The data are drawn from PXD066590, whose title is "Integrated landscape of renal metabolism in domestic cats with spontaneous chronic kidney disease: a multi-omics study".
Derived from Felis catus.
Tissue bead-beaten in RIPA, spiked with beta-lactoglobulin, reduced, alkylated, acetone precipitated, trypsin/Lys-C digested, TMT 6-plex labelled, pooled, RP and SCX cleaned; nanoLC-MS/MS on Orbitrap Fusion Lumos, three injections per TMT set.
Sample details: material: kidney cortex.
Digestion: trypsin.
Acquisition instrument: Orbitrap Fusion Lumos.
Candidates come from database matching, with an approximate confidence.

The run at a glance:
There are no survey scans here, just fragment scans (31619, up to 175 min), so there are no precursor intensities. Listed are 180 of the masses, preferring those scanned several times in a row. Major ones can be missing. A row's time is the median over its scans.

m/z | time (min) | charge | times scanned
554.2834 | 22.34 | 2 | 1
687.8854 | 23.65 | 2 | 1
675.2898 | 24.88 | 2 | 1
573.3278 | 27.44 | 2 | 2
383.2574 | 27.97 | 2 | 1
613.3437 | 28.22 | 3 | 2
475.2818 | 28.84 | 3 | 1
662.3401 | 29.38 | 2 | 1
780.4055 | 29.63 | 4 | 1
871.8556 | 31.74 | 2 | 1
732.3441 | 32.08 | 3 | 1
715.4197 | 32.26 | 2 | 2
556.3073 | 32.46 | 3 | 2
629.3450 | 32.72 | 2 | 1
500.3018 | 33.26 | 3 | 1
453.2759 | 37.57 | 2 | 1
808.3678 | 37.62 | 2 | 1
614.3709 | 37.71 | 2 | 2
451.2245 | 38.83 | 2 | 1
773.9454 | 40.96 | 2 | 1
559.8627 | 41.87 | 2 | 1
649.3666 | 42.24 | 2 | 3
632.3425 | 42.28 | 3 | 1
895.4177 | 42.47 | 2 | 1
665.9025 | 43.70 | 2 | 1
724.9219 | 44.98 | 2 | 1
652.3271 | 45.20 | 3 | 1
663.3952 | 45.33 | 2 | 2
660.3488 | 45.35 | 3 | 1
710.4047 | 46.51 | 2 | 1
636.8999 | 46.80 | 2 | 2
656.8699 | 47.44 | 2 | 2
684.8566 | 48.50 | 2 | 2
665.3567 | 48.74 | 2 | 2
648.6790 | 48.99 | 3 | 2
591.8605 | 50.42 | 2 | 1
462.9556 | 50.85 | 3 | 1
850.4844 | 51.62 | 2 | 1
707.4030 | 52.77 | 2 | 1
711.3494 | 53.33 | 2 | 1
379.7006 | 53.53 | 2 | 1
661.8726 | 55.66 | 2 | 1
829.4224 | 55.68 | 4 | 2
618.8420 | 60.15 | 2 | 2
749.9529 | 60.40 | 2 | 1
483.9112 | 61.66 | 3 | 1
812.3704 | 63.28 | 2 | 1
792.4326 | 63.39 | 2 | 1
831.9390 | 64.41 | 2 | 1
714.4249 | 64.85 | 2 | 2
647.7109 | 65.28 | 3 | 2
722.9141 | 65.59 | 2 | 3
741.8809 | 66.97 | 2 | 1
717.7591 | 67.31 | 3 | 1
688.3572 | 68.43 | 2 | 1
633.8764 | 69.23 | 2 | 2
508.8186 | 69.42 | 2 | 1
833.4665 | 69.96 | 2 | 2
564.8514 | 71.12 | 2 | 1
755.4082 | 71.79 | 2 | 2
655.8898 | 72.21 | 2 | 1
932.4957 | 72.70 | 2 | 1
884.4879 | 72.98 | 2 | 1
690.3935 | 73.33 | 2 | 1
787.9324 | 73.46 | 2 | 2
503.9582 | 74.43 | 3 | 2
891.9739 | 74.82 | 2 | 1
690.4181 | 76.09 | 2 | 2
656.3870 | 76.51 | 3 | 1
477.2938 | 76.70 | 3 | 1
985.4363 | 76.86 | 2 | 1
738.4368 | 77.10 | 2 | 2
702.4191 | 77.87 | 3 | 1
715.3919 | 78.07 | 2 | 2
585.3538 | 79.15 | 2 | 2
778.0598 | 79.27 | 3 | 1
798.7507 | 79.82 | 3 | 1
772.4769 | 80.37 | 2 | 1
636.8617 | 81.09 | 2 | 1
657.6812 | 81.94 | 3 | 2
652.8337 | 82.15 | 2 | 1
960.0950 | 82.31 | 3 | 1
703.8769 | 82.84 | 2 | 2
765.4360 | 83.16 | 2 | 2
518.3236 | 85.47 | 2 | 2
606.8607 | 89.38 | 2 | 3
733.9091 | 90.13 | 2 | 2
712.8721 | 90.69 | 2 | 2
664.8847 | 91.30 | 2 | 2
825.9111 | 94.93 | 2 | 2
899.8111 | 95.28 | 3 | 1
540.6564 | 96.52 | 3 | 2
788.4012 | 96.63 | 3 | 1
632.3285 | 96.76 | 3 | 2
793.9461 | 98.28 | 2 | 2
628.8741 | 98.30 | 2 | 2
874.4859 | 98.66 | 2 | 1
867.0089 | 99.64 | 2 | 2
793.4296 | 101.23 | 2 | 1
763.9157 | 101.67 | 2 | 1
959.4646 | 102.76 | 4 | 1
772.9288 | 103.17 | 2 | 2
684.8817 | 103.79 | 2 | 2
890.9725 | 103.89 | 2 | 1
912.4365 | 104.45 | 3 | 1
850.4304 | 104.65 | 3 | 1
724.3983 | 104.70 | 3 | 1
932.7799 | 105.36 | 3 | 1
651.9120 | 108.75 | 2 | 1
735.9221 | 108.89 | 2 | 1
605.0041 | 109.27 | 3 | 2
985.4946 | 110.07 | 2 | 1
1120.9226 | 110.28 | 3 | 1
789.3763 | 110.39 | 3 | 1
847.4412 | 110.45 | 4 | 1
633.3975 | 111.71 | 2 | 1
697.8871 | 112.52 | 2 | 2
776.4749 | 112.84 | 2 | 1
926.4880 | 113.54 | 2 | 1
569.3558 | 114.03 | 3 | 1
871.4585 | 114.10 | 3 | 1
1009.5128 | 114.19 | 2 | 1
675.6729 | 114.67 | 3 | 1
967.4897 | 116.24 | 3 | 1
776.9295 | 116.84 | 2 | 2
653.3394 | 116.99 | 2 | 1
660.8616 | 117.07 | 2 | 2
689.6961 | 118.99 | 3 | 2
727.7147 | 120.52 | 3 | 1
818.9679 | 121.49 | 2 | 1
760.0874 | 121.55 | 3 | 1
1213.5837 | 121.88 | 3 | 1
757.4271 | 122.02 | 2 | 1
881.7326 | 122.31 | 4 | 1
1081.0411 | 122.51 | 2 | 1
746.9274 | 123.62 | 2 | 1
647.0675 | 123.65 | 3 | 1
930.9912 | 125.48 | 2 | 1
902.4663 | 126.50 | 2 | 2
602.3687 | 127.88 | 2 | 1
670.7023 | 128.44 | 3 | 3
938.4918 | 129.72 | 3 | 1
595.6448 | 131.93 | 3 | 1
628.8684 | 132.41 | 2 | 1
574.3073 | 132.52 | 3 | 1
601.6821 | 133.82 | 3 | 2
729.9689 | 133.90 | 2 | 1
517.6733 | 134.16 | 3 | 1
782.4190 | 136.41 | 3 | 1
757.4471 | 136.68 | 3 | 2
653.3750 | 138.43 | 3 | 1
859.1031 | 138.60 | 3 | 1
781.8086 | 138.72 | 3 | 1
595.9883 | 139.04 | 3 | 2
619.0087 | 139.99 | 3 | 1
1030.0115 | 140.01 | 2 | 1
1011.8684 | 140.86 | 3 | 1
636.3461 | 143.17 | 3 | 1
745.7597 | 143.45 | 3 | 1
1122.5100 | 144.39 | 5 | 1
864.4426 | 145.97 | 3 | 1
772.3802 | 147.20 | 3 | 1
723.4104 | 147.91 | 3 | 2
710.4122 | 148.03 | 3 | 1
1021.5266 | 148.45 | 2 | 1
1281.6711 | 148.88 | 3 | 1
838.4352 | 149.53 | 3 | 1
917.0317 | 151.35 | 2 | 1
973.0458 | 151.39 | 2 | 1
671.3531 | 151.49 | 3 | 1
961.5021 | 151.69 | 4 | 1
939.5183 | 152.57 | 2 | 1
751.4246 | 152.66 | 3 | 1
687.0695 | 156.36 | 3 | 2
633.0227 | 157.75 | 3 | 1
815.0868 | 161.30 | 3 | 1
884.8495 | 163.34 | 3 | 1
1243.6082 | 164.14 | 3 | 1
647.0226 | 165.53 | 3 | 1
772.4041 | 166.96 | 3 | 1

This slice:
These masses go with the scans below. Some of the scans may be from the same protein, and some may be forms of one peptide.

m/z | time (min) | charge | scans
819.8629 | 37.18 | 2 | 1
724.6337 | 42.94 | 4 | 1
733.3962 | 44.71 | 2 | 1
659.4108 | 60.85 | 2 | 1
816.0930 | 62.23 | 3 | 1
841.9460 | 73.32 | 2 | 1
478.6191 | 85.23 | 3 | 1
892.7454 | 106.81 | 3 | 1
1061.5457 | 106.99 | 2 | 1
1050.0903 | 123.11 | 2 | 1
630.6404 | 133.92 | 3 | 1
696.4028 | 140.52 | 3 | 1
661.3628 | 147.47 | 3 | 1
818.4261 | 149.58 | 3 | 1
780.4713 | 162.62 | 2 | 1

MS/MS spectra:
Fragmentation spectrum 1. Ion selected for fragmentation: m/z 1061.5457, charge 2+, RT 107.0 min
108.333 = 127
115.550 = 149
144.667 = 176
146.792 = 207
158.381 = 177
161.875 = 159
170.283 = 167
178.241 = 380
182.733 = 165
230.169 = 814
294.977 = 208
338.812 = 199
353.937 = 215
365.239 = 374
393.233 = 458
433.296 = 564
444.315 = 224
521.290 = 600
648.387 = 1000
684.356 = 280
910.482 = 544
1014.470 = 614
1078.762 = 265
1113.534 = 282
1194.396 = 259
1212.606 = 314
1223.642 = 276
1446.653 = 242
Peaks accounted for:
cleaved tag	230.169
a1	365.239
b1	393.233
y2	433.296
b2	521.290
y4	648.387
b3	684.356
y6	910.482
b6	1014.470
b7	1113.534
b8	1212.606
y9	1223.642
Proposed peptide: [+229.1629]-YQYNTDVVFDSQGK[+229.1629], 99%

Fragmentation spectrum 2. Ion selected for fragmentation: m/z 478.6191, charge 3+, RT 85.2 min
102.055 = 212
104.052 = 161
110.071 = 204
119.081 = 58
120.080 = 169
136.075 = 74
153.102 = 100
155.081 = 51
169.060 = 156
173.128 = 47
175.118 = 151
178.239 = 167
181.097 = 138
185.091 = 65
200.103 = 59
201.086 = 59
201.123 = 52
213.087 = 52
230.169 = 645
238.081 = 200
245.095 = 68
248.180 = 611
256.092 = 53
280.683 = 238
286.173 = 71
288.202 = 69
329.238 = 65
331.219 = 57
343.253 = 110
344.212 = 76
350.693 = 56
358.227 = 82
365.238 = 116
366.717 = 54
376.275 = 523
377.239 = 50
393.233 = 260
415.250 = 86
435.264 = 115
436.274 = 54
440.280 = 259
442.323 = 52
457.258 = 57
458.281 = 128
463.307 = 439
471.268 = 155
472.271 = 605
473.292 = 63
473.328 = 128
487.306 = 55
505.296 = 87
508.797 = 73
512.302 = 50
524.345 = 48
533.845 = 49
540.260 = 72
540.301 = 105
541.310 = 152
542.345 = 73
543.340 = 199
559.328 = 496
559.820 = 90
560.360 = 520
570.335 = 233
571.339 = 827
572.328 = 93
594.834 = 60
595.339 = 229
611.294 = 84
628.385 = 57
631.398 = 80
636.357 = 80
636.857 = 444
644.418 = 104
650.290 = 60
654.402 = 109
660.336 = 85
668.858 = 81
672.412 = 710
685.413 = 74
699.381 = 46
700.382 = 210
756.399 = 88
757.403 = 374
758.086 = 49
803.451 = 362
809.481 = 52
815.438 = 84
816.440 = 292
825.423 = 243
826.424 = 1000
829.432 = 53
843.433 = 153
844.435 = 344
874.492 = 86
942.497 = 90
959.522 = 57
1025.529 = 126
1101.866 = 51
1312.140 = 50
Peaks accounted for:
immonium E	102.055
immonium M	104.052
cleaved tag	230.169
y3++	280.683
b1	329.238
y1	376.275
b2	458.281
y2	463.307
y3-H2O	542.345
b3	559.328
y3	560.360
y4	631.398
a4	644.418
b4-H2O	654.402
b4	672.412
b5	803.451
b6	874.492
Proposed peptide: [+229.1629]-VETLMAPSK[+229.1629], 99%

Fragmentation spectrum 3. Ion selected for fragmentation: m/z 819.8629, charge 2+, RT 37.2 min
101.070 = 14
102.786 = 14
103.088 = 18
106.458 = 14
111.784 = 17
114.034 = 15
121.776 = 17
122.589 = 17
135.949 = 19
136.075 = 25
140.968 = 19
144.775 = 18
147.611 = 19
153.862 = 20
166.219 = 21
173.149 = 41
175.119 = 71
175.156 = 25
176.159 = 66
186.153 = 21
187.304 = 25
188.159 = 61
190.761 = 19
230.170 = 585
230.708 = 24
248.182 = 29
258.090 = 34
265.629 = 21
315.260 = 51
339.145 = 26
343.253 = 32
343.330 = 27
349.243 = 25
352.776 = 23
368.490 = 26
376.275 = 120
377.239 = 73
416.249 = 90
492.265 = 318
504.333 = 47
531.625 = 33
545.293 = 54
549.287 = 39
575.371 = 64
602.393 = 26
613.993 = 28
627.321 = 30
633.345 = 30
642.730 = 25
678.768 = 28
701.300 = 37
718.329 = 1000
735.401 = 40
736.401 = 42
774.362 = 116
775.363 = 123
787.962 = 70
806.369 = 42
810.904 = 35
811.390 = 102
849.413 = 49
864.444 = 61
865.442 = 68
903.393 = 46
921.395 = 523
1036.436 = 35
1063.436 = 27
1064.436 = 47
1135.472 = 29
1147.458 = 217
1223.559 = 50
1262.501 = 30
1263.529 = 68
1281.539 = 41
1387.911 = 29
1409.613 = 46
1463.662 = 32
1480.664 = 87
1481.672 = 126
Peaks accounted for:
immonium Q	101.070
y1	175.119
cleaved tag	230.170
internal PC[+57.0215]	258.090
a1	349.243
b1	377.239
b2	492.265
b3	549.287
y6-NH3	701.300
y6	718.329
b5	806.369
b6-H2O	903.393
b6	921.395
y10	1147.458
Proposed peptide: [+229.1629]-FDGPC[+57.0215]DPC[+57.0215]QSAR, 99%

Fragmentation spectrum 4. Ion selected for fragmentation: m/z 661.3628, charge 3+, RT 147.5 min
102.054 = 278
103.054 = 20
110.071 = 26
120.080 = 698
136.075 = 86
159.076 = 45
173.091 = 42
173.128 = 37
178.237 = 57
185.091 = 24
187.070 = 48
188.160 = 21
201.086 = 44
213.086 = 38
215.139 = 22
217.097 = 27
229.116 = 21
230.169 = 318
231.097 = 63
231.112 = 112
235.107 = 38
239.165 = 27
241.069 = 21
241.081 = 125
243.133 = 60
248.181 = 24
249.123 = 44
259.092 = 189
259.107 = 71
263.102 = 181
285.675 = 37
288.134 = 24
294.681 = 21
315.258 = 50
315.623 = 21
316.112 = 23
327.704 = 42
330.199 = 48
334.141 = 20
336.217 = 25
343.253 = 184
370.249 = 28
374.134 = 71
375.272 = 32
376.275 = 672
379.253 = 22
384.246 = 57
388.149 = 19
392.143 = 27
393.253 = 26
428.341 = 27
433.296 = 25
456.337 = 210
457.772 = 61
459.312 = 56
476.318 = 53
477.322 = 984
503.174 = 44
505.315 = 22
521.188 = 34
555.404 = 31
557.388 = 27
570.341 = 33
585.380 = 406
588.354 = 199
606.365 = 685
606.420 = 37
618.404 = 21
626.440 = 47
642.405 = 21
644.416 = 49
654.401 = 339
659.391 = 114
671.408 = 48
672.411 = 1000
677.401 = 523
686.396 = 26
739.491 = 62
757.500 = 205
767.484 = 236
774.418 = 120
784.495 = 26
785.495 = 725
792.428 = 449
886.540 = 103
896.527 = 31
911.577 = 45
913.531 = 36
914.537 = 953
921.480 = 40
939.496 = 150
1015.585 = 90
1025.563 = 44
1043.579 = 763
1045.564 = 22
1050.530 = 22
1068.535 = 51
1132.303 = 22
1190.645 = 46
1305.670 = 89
Peaks accounted for:
immonium E	102.054
immonium F	120.080
internal DA-CO	159.076
internal AE-CO	173.091
internal DA	187.070
internal AE	201.086
internal ET-H2O	213.086
internal IE-CO	215.139
cleaved tag	230.169
internal ET	231.097
internal FD-CO	235.107
y2++	239.165
internal EE-H2O	241.081
internal IE	243.133
internal EE	259.092
internal FD	263.102
y3-H2O++	294.681
a1	315.258
internal DAE	316.112
y4-H2O++	330.199
internal FDA	334.141
b1	343.253
internal EFD-H2O	374.134
y1	376.275
internal EFD	392.143
a2	428.341
b2	456.337
y2-H2O	459.312
y2	477.322
internal EEFD	521.188
a3	557.388
b3	585.380
y3-H2O	588.354
y3	606.365
a4	644.416
b4-H2O	654.401
y4-H2O	659.391
b4	672.411
y4	677.401
a5	757.500
b5-H2O	767.484
y5-H2O	774.418
b5	785.495
y5	792.428
a6	886.540
b6-H2O	896.527
b6	914.537
y6-H2O	921.480
y6	939.496
a7	1015.585
b7-H2O	1025.563
b7	1043.579
y7-H2O	1050.530
y7	1068.535
b8	1190.645
b9	1305.670
Proposed peptide: [+229.1629]-LIESIEEFDAETK[+229.1629], 99%

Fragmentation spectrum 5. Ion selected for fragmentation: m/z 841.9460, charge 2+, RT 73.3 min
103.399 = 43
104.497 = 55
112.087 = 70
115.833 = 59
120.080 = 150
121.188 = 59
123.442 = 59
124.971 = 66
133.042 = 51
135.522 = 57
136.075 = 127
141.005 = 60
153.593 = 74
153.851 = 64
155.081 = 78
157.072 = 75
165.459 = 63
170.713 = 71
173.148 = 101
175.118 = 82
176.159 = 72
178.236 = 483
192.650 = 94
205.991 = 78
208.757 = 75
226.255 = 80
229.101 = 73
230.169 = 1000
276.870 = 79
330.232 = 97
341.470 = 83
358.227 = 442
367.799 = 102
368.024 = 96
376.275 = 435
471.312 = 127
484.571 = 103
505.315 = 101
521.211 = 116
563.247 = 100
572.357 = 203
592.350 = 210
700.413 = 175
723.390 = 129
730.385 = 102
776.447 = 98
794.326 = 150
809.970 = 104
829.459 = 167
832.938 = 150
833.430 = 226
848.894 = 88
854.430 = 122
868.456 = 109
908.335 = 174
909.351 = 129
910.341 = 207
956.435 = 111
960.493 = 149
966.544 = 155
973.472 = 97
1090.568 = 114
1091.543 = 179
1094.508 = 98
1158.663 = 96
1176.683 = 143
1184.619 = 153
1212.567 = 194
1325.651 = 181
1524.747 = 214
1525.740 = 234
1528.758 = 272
Peaks accounted for:
cleaved tag	230.169
a1	330.232
b1	358.227
y1	376.275
b2	471.312
y2	505.315
b3	572.357
y3	592.350
b4	700.413
y4	723.390
b5	829.459
precursor-H2O++	832.938
precursor-NH3++	833.430
y5	854.430
b6	960.493
b7	1091.543
y7-NH3	1094.508
y8	1212.567
y9	1325.651
Proposed peptide: [+229.1629]-QLTQEMMSEK[+229.1629], 99%

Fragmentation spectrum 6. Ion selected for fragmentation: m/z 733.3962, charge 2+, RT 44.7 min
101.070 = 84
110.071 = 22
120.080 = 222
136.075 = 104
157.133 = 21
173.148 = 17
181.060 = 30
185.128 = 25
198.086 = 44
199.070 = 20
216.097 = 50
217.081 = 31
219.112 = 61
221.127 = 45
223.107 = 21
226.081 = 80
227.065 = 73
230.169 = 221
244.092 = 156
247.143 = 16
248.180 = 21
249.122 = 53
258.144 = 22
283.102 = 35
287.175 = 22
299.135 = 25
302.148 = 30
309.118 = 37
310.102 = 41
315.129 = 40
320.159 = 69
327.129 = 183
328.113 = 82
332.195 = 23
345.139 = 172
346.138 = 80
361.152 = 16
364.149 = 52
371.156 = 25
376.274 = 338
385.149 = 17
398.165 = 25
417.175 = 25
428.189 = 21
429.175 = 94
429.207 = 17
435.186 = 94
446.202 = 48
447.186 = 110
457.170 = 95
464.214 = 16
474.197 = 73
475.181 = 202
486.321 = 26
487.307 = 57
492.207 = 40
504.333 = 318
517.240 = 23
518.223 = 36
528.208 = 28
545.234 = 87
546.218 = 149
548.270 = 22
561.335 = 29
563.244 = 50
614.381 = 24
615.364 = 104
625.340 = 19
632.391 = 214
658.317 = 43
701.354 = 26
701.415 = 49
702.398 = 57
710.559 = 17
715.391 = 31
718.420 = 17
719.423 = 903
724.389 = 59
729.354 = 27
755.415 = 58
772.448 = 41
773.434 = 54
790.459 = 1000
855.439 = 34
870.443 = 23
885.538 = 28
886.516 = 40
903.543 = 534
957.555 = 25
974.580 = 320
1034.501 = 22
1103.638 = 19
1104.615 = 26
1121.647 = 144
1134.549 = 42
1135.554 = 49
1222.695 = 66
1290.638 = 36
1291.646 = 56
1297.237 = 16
Peaks accounted for:
a1	101.070
immonium F	120.080
internal AL-CO	157.133
internal AL	185.128
internal DT-H2O	199.070
a2	216.097
internal DT	217.081
internal FA	219.112
internal TF-CO	221.127
b2-H2O	226.081
b2-NH3	227.065
cleaved tag	230.169
b2	244.092
internal TF	249.122
internal TFA-H2O	302.148
internal TFA	320.159
b3-H2O	327.129
b3-NH3	328.113
internal FAL	332.195
b3	345.139
internal DTF-H2O	346.138
internal DTF	364.149
y1	376.274
internal DTFA	435.186
a4	464.214
b4-H2O	474.197
b4-NH3	475.181
y2-H2O	486.321
y2-NH3	487.307
b4	492.207
y2	504.333
b5-H2O	545.234
b5-NH3	546.218
b5	563.244
y3-H2O	614.381
y3-NH3	615.364
y3	632.391
b6-H2O	658.317
y4-H2O	701.415
y4-NH3	702.398
y4	719.423
precursor-H2O++	724.389
b7-H2O	729.354
y5-H2O	772.448
y5-NH3	773.434
y5	790.459
y6-H2O	885.538
y6-NH3	886.516
y6	903.543
y7-NH3	957.555
y7	974.580
y8-H2O	1103.638
y8-NH3	1104.615
y8	1121.647
y9	1222.695
Proposed peptide: QDTFALASQQK[+229.1629], 99%

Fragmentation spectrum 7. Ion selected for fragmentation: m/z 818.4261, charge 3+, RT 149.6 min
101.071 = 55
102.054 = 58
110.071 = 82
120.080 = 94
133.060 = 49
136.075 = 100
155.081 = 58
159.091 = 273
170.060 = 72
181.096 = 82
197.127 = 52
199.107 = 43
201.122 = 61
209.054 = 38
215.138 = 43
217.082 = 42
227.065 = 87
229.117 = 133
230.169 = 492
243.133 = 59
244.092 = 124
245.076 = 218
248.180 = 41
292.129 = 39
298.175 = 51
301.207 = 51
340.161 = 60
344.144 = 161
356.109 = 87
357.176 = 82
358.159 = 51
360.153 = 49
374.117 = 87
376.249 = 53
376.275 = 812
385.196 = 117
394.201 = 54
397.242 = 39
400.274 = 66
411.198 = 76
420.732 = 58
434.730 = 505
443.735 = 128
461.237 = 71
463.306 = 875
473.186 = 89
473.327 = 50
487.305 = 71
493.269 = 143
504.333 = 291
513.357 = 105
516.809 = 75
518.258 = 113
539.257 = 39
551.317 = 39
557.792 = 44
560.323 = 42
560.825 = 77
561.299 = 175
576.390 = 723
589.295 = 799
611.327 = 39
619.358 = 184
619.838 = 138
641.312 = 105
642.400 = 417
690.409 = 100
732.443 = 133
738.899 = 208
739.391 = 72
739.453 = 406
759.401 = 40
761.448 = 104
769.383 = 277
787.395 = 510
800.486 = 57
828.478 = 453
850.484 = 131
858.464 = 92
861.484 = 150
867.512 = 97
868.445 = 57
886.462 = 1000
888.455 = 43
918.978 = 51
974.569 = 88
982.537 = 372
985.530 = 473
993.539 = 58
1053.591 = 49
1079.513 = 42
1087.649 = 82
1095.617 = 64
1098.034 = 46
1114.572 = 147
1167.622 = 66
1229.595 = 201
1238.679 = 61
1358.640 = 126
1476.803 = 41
Peaks accounted for:
immonium Q	101.071
immonium E	102.054
immonium Y	136.075
internal PT-H2O	181.096
internal PT	199.107
internal TV	201.122
internal EI-CO	215.138
internal ED-CO	217.082
internal ED-H2O	227.065
internal VE	229.117
cleaved tag	230.169
internal EI	243.133
internal DQ	244.092
internal ED	245.076
internal QY	292.129
internal PTV	298.175
b1	301.207
internal VED	344.144
internal EDE-H2O	356.109
internal IDQ	357.176
internal DEI	358.159
internal EDE	374.117
y1	376.275
internal PTVV	397.242
b2	461.237
y2	463.306
internal VEDE	473.186
b3	518.258
a4	561.299
y3	576.390
b4	589.295
internal PTVVED	641.312
y4	739.453
a6	759.401
b6-H2O	769.383
b6	787.395
y5-NH3	850.484
a7	858.464
y5	867.512
b7-H2O	868.445
b7	886.462
y6	982.537
b8	985.530
y7	1095.617
b9	1114.572
b10	1229.595
b11	1358.640
Proposed peptide: [+229.1629]-AC[+57.0215]GAPTVVEDEIDQYLSK[+229.1629], 99%

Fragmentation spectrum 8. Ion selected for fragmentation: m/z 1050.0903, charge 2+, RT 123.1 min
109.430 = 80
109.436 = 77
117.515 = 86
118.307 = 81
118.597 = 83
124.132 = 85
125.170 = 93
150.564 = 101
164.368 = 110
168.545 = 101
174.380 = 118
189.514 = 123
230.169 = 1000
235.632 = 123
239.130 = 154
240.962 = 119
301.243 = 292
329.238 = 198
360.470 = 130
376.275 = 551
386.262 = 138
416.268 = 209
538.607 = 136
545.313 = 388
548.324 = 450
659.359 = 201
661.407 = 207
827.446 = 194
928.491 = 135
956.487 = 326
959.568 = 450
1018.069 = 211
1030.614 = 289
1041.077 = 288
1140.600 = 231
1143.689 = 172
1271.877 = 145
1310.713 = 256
Peaks accounted for:
cleaved tag	230.169
a1	301.243
b1	329.238
y1	376.275
b2	416.268
b3	545.313
y3	548.324
b5	659.359
y4	661.407
b7	827.446
a8	928.491
b8	956.487
y7	959.568
y8	1030.614
precursor-H2O++	1041.077
b10	1140.600
y9	1143.689
b12	1310.713
Proposed peptide: [+229.1629]-VSEGGPAEIAGLQIGDK[+229.1629], 99%

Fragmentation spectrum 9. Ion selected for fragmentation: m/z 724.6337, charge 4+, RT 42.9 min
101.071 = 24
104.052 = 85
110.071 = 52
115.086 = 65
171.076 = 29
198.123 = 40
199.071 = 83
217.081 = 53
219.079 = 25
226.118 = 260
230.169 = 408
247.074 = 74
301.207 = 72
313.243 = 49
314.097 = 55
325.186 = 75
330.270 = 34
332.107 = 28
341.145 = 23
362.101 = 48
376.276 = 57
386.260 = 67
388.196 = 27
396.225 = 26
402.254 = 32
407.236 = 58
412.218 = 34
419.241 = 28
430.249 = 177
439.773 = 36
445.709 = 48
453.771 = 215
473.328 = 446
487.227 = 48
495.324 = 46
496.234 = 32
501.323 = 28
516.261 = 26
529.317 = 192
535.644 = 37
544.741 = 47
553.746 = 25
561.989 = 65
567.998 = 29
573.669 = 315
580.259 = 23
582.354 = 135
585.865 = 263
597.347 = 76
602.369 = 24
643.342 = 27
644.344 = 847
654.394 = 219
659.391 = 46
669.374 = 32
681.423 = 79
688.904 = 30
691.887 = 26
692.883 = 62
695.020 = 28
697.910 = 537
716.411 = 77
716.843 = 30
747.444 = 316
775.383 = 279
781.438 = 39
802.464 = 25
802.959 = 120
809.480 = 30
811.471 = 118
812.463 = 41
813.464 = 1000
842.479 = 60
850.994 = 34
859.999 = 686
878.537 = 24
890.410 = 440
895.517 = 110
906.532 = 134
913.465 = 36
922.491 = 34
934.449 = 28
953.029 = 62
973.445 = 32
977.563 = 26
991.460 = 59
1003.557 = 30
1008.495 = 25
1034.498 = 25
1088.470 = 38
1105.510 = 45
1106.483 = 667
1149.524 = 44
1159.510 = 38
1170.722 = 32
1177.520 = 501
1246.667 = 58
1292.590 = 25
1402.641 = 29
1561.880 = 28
Peaks accounted for:
immonium Q	101.071
immonium M	104.052
immonium H	110.071
internal PQ-CO	198.123
internal DT-H2O	199.071
internal DT	217.081
internal DM-CO	219.079
internal PQ	226.118
cleaved tag	230.169
internal DM	247.074
b1	301.207
internal DTD-H2O	314.097
internal PQV	325.186
internal DTD	332.107
internal PGGE	341.145
internal DMD	362.101
y1	376.276
internal APQV	396.225
a2	402.254
y6++	407.236
internal PQVS	412.218
b2	430.249
y2	473.328
internal HK[+229.1629]	495.324
a3	501.323
b3	529.317
y12+++	573.669
internal SHK[+229.1629]	582.354
y7++	585.865
y13+++	597.347
y3	602.369
b4	644.344
y8++	654.394
y4	659.391
y15+++	669.374
internal VSHK[+229.1629]	681.423
y9-H2O++	688.904
b15+++	695.020
y9++	697.910
y5	716.411
y10++	747.444
b5	775.383
y11-H2O++	802.464
y11-NH3++	802.959
y11++	811.471
y6	813.464
y12-H2O++	850.994
y12++	859.999
b6	890.410
y13++	895.517
internal PQVSHK[+229.1629]	906.532
y14++	953.029
b7-H2O	973.445
b7	991.460
y15++	1003.557
b8-H2O	1088.470
b8	1106.483
a9	1149.524
b9-H2O	1159.510
y7	1170.722
b9	1177.520
b11	1402.641
Proposed peptide: [+229.1629]-AEVDMDTDAPQVSHK[+229.1629]PGGEPK[+229.1629], 99%

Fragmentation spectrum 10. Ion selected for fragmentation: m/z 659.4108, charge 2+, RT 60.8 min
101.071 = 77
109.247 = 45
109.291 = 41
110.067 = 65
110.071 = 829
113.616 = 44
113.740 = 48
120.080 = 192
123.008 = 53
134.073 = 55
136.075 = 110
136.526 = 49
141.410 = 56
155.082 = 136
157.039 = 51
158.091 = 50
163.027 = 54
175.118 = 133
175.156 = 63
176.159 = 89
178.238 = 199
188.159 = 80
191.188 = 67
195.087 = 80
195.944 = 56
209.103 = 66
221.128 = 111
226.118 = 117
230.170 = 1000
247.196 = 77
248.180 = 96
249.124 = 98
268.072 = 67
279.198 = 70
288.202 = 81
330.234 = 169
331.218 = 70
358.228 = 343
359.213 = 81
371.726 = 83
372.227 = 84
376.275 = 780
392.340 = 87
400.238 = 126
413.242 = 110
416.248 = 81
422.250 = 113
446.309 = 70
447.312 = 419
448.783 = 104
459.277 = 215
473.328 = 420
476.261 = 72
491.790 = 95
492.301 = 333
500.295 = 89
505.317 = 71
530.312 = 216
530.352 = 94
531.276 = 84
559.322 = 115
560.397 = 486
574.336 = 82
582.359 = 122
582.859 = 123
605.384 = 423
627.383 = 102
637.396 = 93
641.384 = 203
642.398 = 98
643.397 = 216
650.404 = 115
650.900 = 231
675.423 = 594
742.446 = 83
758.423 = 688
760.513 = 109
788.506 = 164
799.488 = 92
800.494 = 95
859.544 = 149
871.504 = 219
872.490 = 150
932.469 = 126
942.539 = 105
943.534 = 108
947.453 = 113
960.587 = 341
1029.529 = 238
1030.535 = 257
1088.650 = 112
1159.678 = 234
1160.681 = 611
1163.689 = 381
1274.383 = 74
Peaks accounted for:
immonium Q	101.071
cleaved tag	230.170
a1	330.234
b1	358.228
y1	376.275
y2	447.312
b2	459.277
b3	530.312
y3	560.397
b4	643.397
precursor-H2O++	650.404
precursor-NH3++	650.900
y4	675.423
b5	758.423
y5	788.506
y6	859.544
b6	871.504
b7	942.539
b7 iso1	943.534
y7	960.587
Proposed peptide: [+229.1629]-QTALDIAK[+229.1629], 99%

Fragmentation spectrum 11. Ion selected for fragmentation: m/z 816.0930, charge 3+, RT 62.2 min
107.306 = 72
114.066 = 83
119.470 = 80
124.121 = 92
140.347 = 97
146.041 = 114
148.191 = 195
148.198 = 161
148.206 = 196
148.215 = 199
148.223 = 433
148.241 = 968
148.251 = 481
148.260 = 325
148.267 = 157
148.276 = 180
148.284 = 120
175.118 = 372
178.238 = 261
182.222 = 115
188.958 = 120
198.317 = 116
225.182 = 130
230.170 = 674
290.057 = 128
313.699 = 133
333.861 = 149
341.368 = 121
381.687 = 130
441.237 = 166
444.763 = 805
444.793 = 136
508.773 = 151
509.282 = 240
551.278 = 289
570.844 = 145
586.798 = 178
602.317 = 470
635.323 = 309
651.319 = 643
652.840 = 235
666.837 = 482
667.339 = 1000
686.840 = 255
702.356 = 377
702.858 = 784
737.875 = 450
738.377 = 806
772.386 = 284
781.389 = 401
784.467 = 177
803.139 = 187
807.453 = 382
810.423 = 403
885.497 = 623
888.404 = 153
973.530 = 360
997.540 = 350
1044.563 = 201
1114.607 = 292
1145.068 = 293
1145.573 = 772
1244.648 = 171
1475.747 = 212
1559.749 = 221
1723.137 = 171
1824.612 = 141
Peaks accounted for:
y1	175.118
cleaved tag	230.170
b4++	444.763
b5++	509.282
b7++	602.317
b8++	666.837
b9++	702.356
b10++	737.875
b11-H2O++	772.386
b11++	781.389
precursor-NH3+++	810.423
y7	885.497
y10	1114.607
Proposed peptide: [+229.1629]-GK[+229.1629]EDEGEEAASPMLQIQR, 99%

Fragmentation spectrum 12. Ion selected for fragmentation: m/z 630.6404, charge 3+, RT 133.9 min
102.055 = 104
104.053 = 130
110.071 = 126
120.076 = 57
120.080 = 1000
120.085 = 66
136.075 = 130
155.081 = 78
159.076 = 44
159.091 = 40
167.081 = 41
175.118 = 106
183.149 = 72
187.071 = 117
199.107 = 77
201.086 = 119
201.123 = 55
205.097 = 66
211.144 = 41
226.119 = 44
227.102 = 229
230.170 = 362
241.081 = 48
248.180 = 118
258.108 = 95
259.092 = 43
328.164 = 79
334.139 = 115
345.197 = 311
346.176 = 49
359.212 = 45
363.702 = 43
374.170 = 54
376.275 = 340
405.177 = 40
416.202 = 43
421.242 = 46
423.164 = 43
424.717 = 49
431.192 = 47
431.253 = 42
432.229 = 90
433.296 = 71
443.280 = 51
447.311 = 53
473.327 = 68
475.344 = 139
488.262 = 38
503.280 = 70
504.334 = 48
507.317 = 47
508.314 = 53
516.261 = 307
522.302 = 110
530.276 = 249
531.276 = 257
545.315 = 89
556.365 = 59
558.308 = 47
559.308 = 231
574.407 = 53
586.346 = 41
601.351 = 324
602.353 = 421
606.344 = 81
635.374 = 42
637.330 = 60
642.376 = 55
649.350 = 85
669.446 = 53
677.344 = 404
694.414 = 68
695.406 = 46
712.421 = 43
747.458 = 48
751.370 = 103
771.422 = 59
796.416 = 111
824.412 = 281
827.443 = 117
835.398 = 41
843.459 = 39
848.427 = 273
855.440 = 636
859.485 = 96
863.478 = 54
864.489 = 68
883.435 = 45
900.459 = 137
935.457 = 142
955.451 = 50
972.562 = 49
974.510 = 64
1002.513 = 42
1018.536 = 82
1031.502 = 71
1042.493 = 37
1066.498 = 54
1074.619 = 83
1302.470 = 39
Peaks accounted for:
immonium E	102.055
immonium M	104.053
immonium F	120.080
y1	175.118
cleaved tag	230.170
internal GEF	334.139
y7-NH3++	416.202
y7++	424.717
y4	522.302
b3	530.276
y5	637.330
a4	649.350
b4	677.344
y6	751.370
a5	796.416
b5	824.412
y7	848.427
y8	935.457
b6	955.451
b7	1042.493
y9	1066.498
Proposed peptide: [+229.1629]-NGEFFMSPNDFVTR, 99%

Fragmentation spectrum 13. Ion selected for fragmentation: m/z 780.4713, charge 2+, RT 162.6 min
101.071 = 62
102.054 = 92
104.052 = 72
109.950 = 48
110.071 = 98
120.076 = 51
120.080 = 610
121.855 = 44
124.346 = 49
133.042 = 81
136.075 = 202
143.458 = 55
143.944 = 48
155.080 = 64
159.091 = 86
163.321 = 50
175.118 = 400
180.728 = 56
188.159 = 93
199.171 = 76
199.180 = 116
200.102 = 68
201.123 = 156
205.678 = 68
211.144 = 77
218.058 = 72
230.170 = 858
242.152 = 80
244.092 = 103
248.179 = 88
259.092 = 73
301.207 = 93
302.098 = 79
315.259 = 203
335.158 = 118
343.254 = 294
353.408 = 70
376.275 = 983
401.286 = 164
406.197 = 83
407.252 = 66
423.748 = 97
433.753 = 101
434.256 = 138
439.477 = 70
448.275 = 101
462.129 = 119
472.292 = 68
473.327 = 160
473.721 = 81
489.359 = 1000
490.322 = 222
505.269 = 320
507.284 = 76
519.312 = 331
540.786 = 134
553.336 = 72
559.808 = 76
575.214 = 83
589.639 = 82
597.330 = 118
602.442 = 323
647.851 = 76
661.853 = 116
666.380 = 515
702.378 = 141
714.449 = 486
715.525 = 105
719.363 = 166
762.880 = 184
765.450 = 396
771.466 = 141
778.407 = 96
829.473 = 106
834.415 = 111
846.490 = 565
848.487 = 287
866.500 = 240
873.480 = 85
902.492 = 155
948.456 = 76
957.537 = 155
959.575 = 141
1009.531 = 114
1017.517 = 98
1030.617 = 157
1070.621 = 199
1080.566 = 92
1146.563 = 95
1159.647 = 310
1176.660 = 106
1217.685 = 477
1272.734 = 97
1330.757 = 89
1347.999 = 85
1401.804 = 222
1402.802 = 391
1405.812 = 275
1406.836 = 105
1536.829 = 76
Peaks accounted for:
immonium Q	101.071
immonium E	102.054
immonium F	120.080
y1	175.118
cleaved tag	230.170
a1	315.259
b1	343.254
y3	401.286
b2	490.322
y6	714.449
precursor-H2O++	771.466
y7	829.473
b5	846.490
y8	957.537
b6	959.575
b7	1030.617
y9	1070.621
b8	1159.647
y10	1217.685
b9	1272.734
Proposed peptide: [+229.1629]-LFLQDLAELIR, 99%

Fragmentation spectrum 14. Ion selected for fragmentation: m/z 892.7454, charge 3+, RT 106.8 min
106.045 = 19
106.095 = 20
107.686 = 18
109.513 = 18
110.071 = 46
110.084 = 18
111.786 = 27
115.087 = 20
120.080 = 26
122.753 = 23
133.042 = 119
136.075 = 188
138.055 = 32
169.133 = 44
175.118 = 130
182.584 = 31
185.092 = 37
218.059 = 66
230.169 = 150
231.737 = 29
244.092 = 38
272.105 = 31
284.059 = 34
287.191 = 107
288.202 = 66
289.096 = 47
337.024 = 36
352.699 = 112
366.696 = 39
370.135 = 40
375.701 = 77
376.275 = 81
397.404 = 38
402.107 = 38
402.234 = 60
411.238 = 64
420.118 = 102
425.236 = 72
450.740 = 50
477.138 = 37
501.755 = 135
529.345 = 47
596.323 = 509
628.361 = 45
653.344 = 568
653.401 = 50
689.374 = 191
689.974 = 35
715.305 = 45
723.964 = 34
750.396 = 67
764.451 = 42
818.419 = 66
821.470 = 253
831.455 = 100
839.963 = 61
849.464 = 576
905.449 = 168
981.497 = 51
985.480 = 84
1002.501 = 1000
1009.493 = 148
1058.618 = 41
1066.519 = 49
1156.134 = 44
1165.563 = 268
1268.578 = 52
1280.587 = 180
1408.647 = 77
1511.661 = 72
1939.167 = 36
Peaks accounted for:
immonium C(cam)	133.042
immonium Y	136.075
y1	175.118
internal PS	185.092
internal C[+57.0215]G	218.059
cleaved tag	230.169
internal DGA	244.092
b1	287.191
y2	288.202
internal C[+57.0215]Q	289.096
internal C[+57.0215]GSD	420.118
y8++	501.755
y4	529.345
b4	596.323
b5	653.344
y5	689.374
internal PSEC[+57.0215]QL	715.305
b6	750.396
y6	818.419
a7	821.470
b7-H2O	831.455
b7	849.464
y7	905.449
a8	981.497
y8-NH3	985.480
y8	1002.501
b8	1009.493
b9	1066.519
y9	1165.563
b11	1268.578
y10	1280.587
y12	1408.647
b14	1511.661
Proposed peptide: [+229.1629]-GPPDGPVC[+57.0215]GSDGADYPSEC[+57.0215]QLLR, 99%

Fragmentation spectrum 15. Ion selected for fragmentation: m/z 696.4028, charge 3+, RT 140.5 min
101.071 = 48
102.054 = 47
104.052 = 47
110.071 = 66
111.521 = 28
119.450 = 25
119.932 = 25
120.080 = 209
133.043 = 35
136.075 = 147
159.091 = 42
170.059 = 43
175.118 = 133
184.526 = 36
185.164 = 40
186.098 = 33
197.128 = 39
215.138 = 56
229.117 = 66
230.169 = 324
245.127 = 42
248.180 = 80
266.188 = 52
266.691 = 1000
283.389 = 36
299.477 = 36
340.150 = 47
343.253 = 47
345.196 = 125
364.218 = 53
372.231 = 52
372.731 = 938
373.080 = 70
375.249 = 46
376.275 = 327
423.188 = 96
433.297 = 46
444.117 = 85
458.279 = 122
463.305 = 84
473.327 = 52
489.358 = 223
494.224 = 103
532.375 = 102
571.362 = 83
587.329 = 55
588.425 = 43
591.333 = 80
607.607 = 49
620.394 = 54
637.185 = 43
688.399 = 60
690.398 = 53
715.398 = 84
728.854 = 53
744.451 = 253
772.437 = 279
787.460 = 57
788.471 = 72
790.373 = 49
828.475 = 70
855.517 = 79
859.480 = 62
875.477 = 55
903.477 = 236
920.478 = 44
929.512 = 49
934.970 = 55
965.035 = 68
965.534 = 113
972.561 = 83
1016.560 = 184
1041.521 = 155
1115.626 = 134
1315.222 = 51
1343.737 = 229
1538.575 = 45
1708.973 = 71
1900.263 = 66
Peaks accounted for:
immonium M	104.052
y1	175.118
internal ID	229.117
cleaved tag	230.169
y2++	266.691
b1	345.196
y4-NH3++	364.218
y4++	372.731
b2	458.279
y2	532.375
b3	571.362
precursor-H2O+++	690.398
y10++	715.398
y4	744.451
b5	772.437
y5	859.480
a6	875.477
b6	903.477
y6	972.561
b7	1016.560
b8	1115.626
b10	1343.737
Proposed peptide: [+229.1629]-DLLSNMLVIDPDK[+229.1629]R, 99%

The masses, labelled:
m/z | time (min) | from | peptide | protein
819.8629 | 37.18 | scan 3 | [+229.1629]-FDGPC[+57.0215]DPC[+57.0215]QSAR | AGRN
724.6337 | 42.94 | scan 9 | [+229.1629]-AEVDMDTDAPQVSHK[+229.1629]PGGEPK[+229.1629] | DYNC1H1
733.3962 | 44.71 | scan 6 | QDTFALASQQK[+229.1629] | ACAA1
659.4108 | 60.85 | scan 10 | [+229.1629]-QTALDIAK[+229.1629] | NUDT12
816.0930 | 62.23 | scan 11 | [+229.1629]-GK[+229.1629]EDEGEEAASPMLQIQR | DYNC1H1
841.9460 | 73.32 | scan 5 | [+229.1629]-QLTQEMMSEK[+229.1629] | KTN1
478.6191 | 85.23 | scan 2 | [+229.1629]-VETLMAPSK[+229.1629] | KTN1
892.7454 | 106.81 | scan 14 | [+229.1629]-GPPDGPVC[+57.0215]GSDGADYPSEC[+57.0215]QLLR | AGRN
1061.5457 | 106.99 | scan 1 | [+229.1629]-YQYNTDVVFDSQGK[+229.1629] | VNN1
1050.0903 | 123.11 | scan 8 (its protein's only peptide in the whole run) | [+229.1629]-VSEGGPAEIAGLQIGDK[+229.1629] | TAX1BP3 (rests on one peptide)
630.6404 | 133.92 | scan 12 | [+229.1629]-NGEFFMSPNDFVTR | SLC25A13
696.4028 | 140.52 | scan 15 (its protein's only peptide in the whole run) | [+229.1629]-DLLSNMLVIDPDK[+229.1629]R | MAPK9 (rests on one peptide)
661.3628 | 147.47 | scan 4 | [+229.1629]-LIESIEEFDAETK[+229.1629] | ACMSD
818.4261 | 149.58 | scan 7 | [+229.1629]-AC[+57.0215]GAPTVVEDEIDQYLSK[+229.1629] | NPLOC4
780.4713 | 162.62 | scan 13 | [+229.1629]-LFLQDLAELIR | SIRT3

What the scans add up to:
- Scans 2 and 5: 2 peptides of Ribosome receptor lysine/proline rich domain-containing protein (KTN1, A0ABI7YLP5). These scans cover residues 181-189 and 357-366 of its 1330 residues.
- Scans 3 and 14: 2 peptides of Agrin (AGRN, A0ABI7YBZ4). These scans cover residues 173-195 and 208-219 of its 1919 residues.
- Scans 9 and 11: 2 peptides of AAA+ ATPase domain-containing protein (DYNC1H1, A0ABI7XU61). These scans cover residues 934-954 and 2400-2417 of its 4447 residues.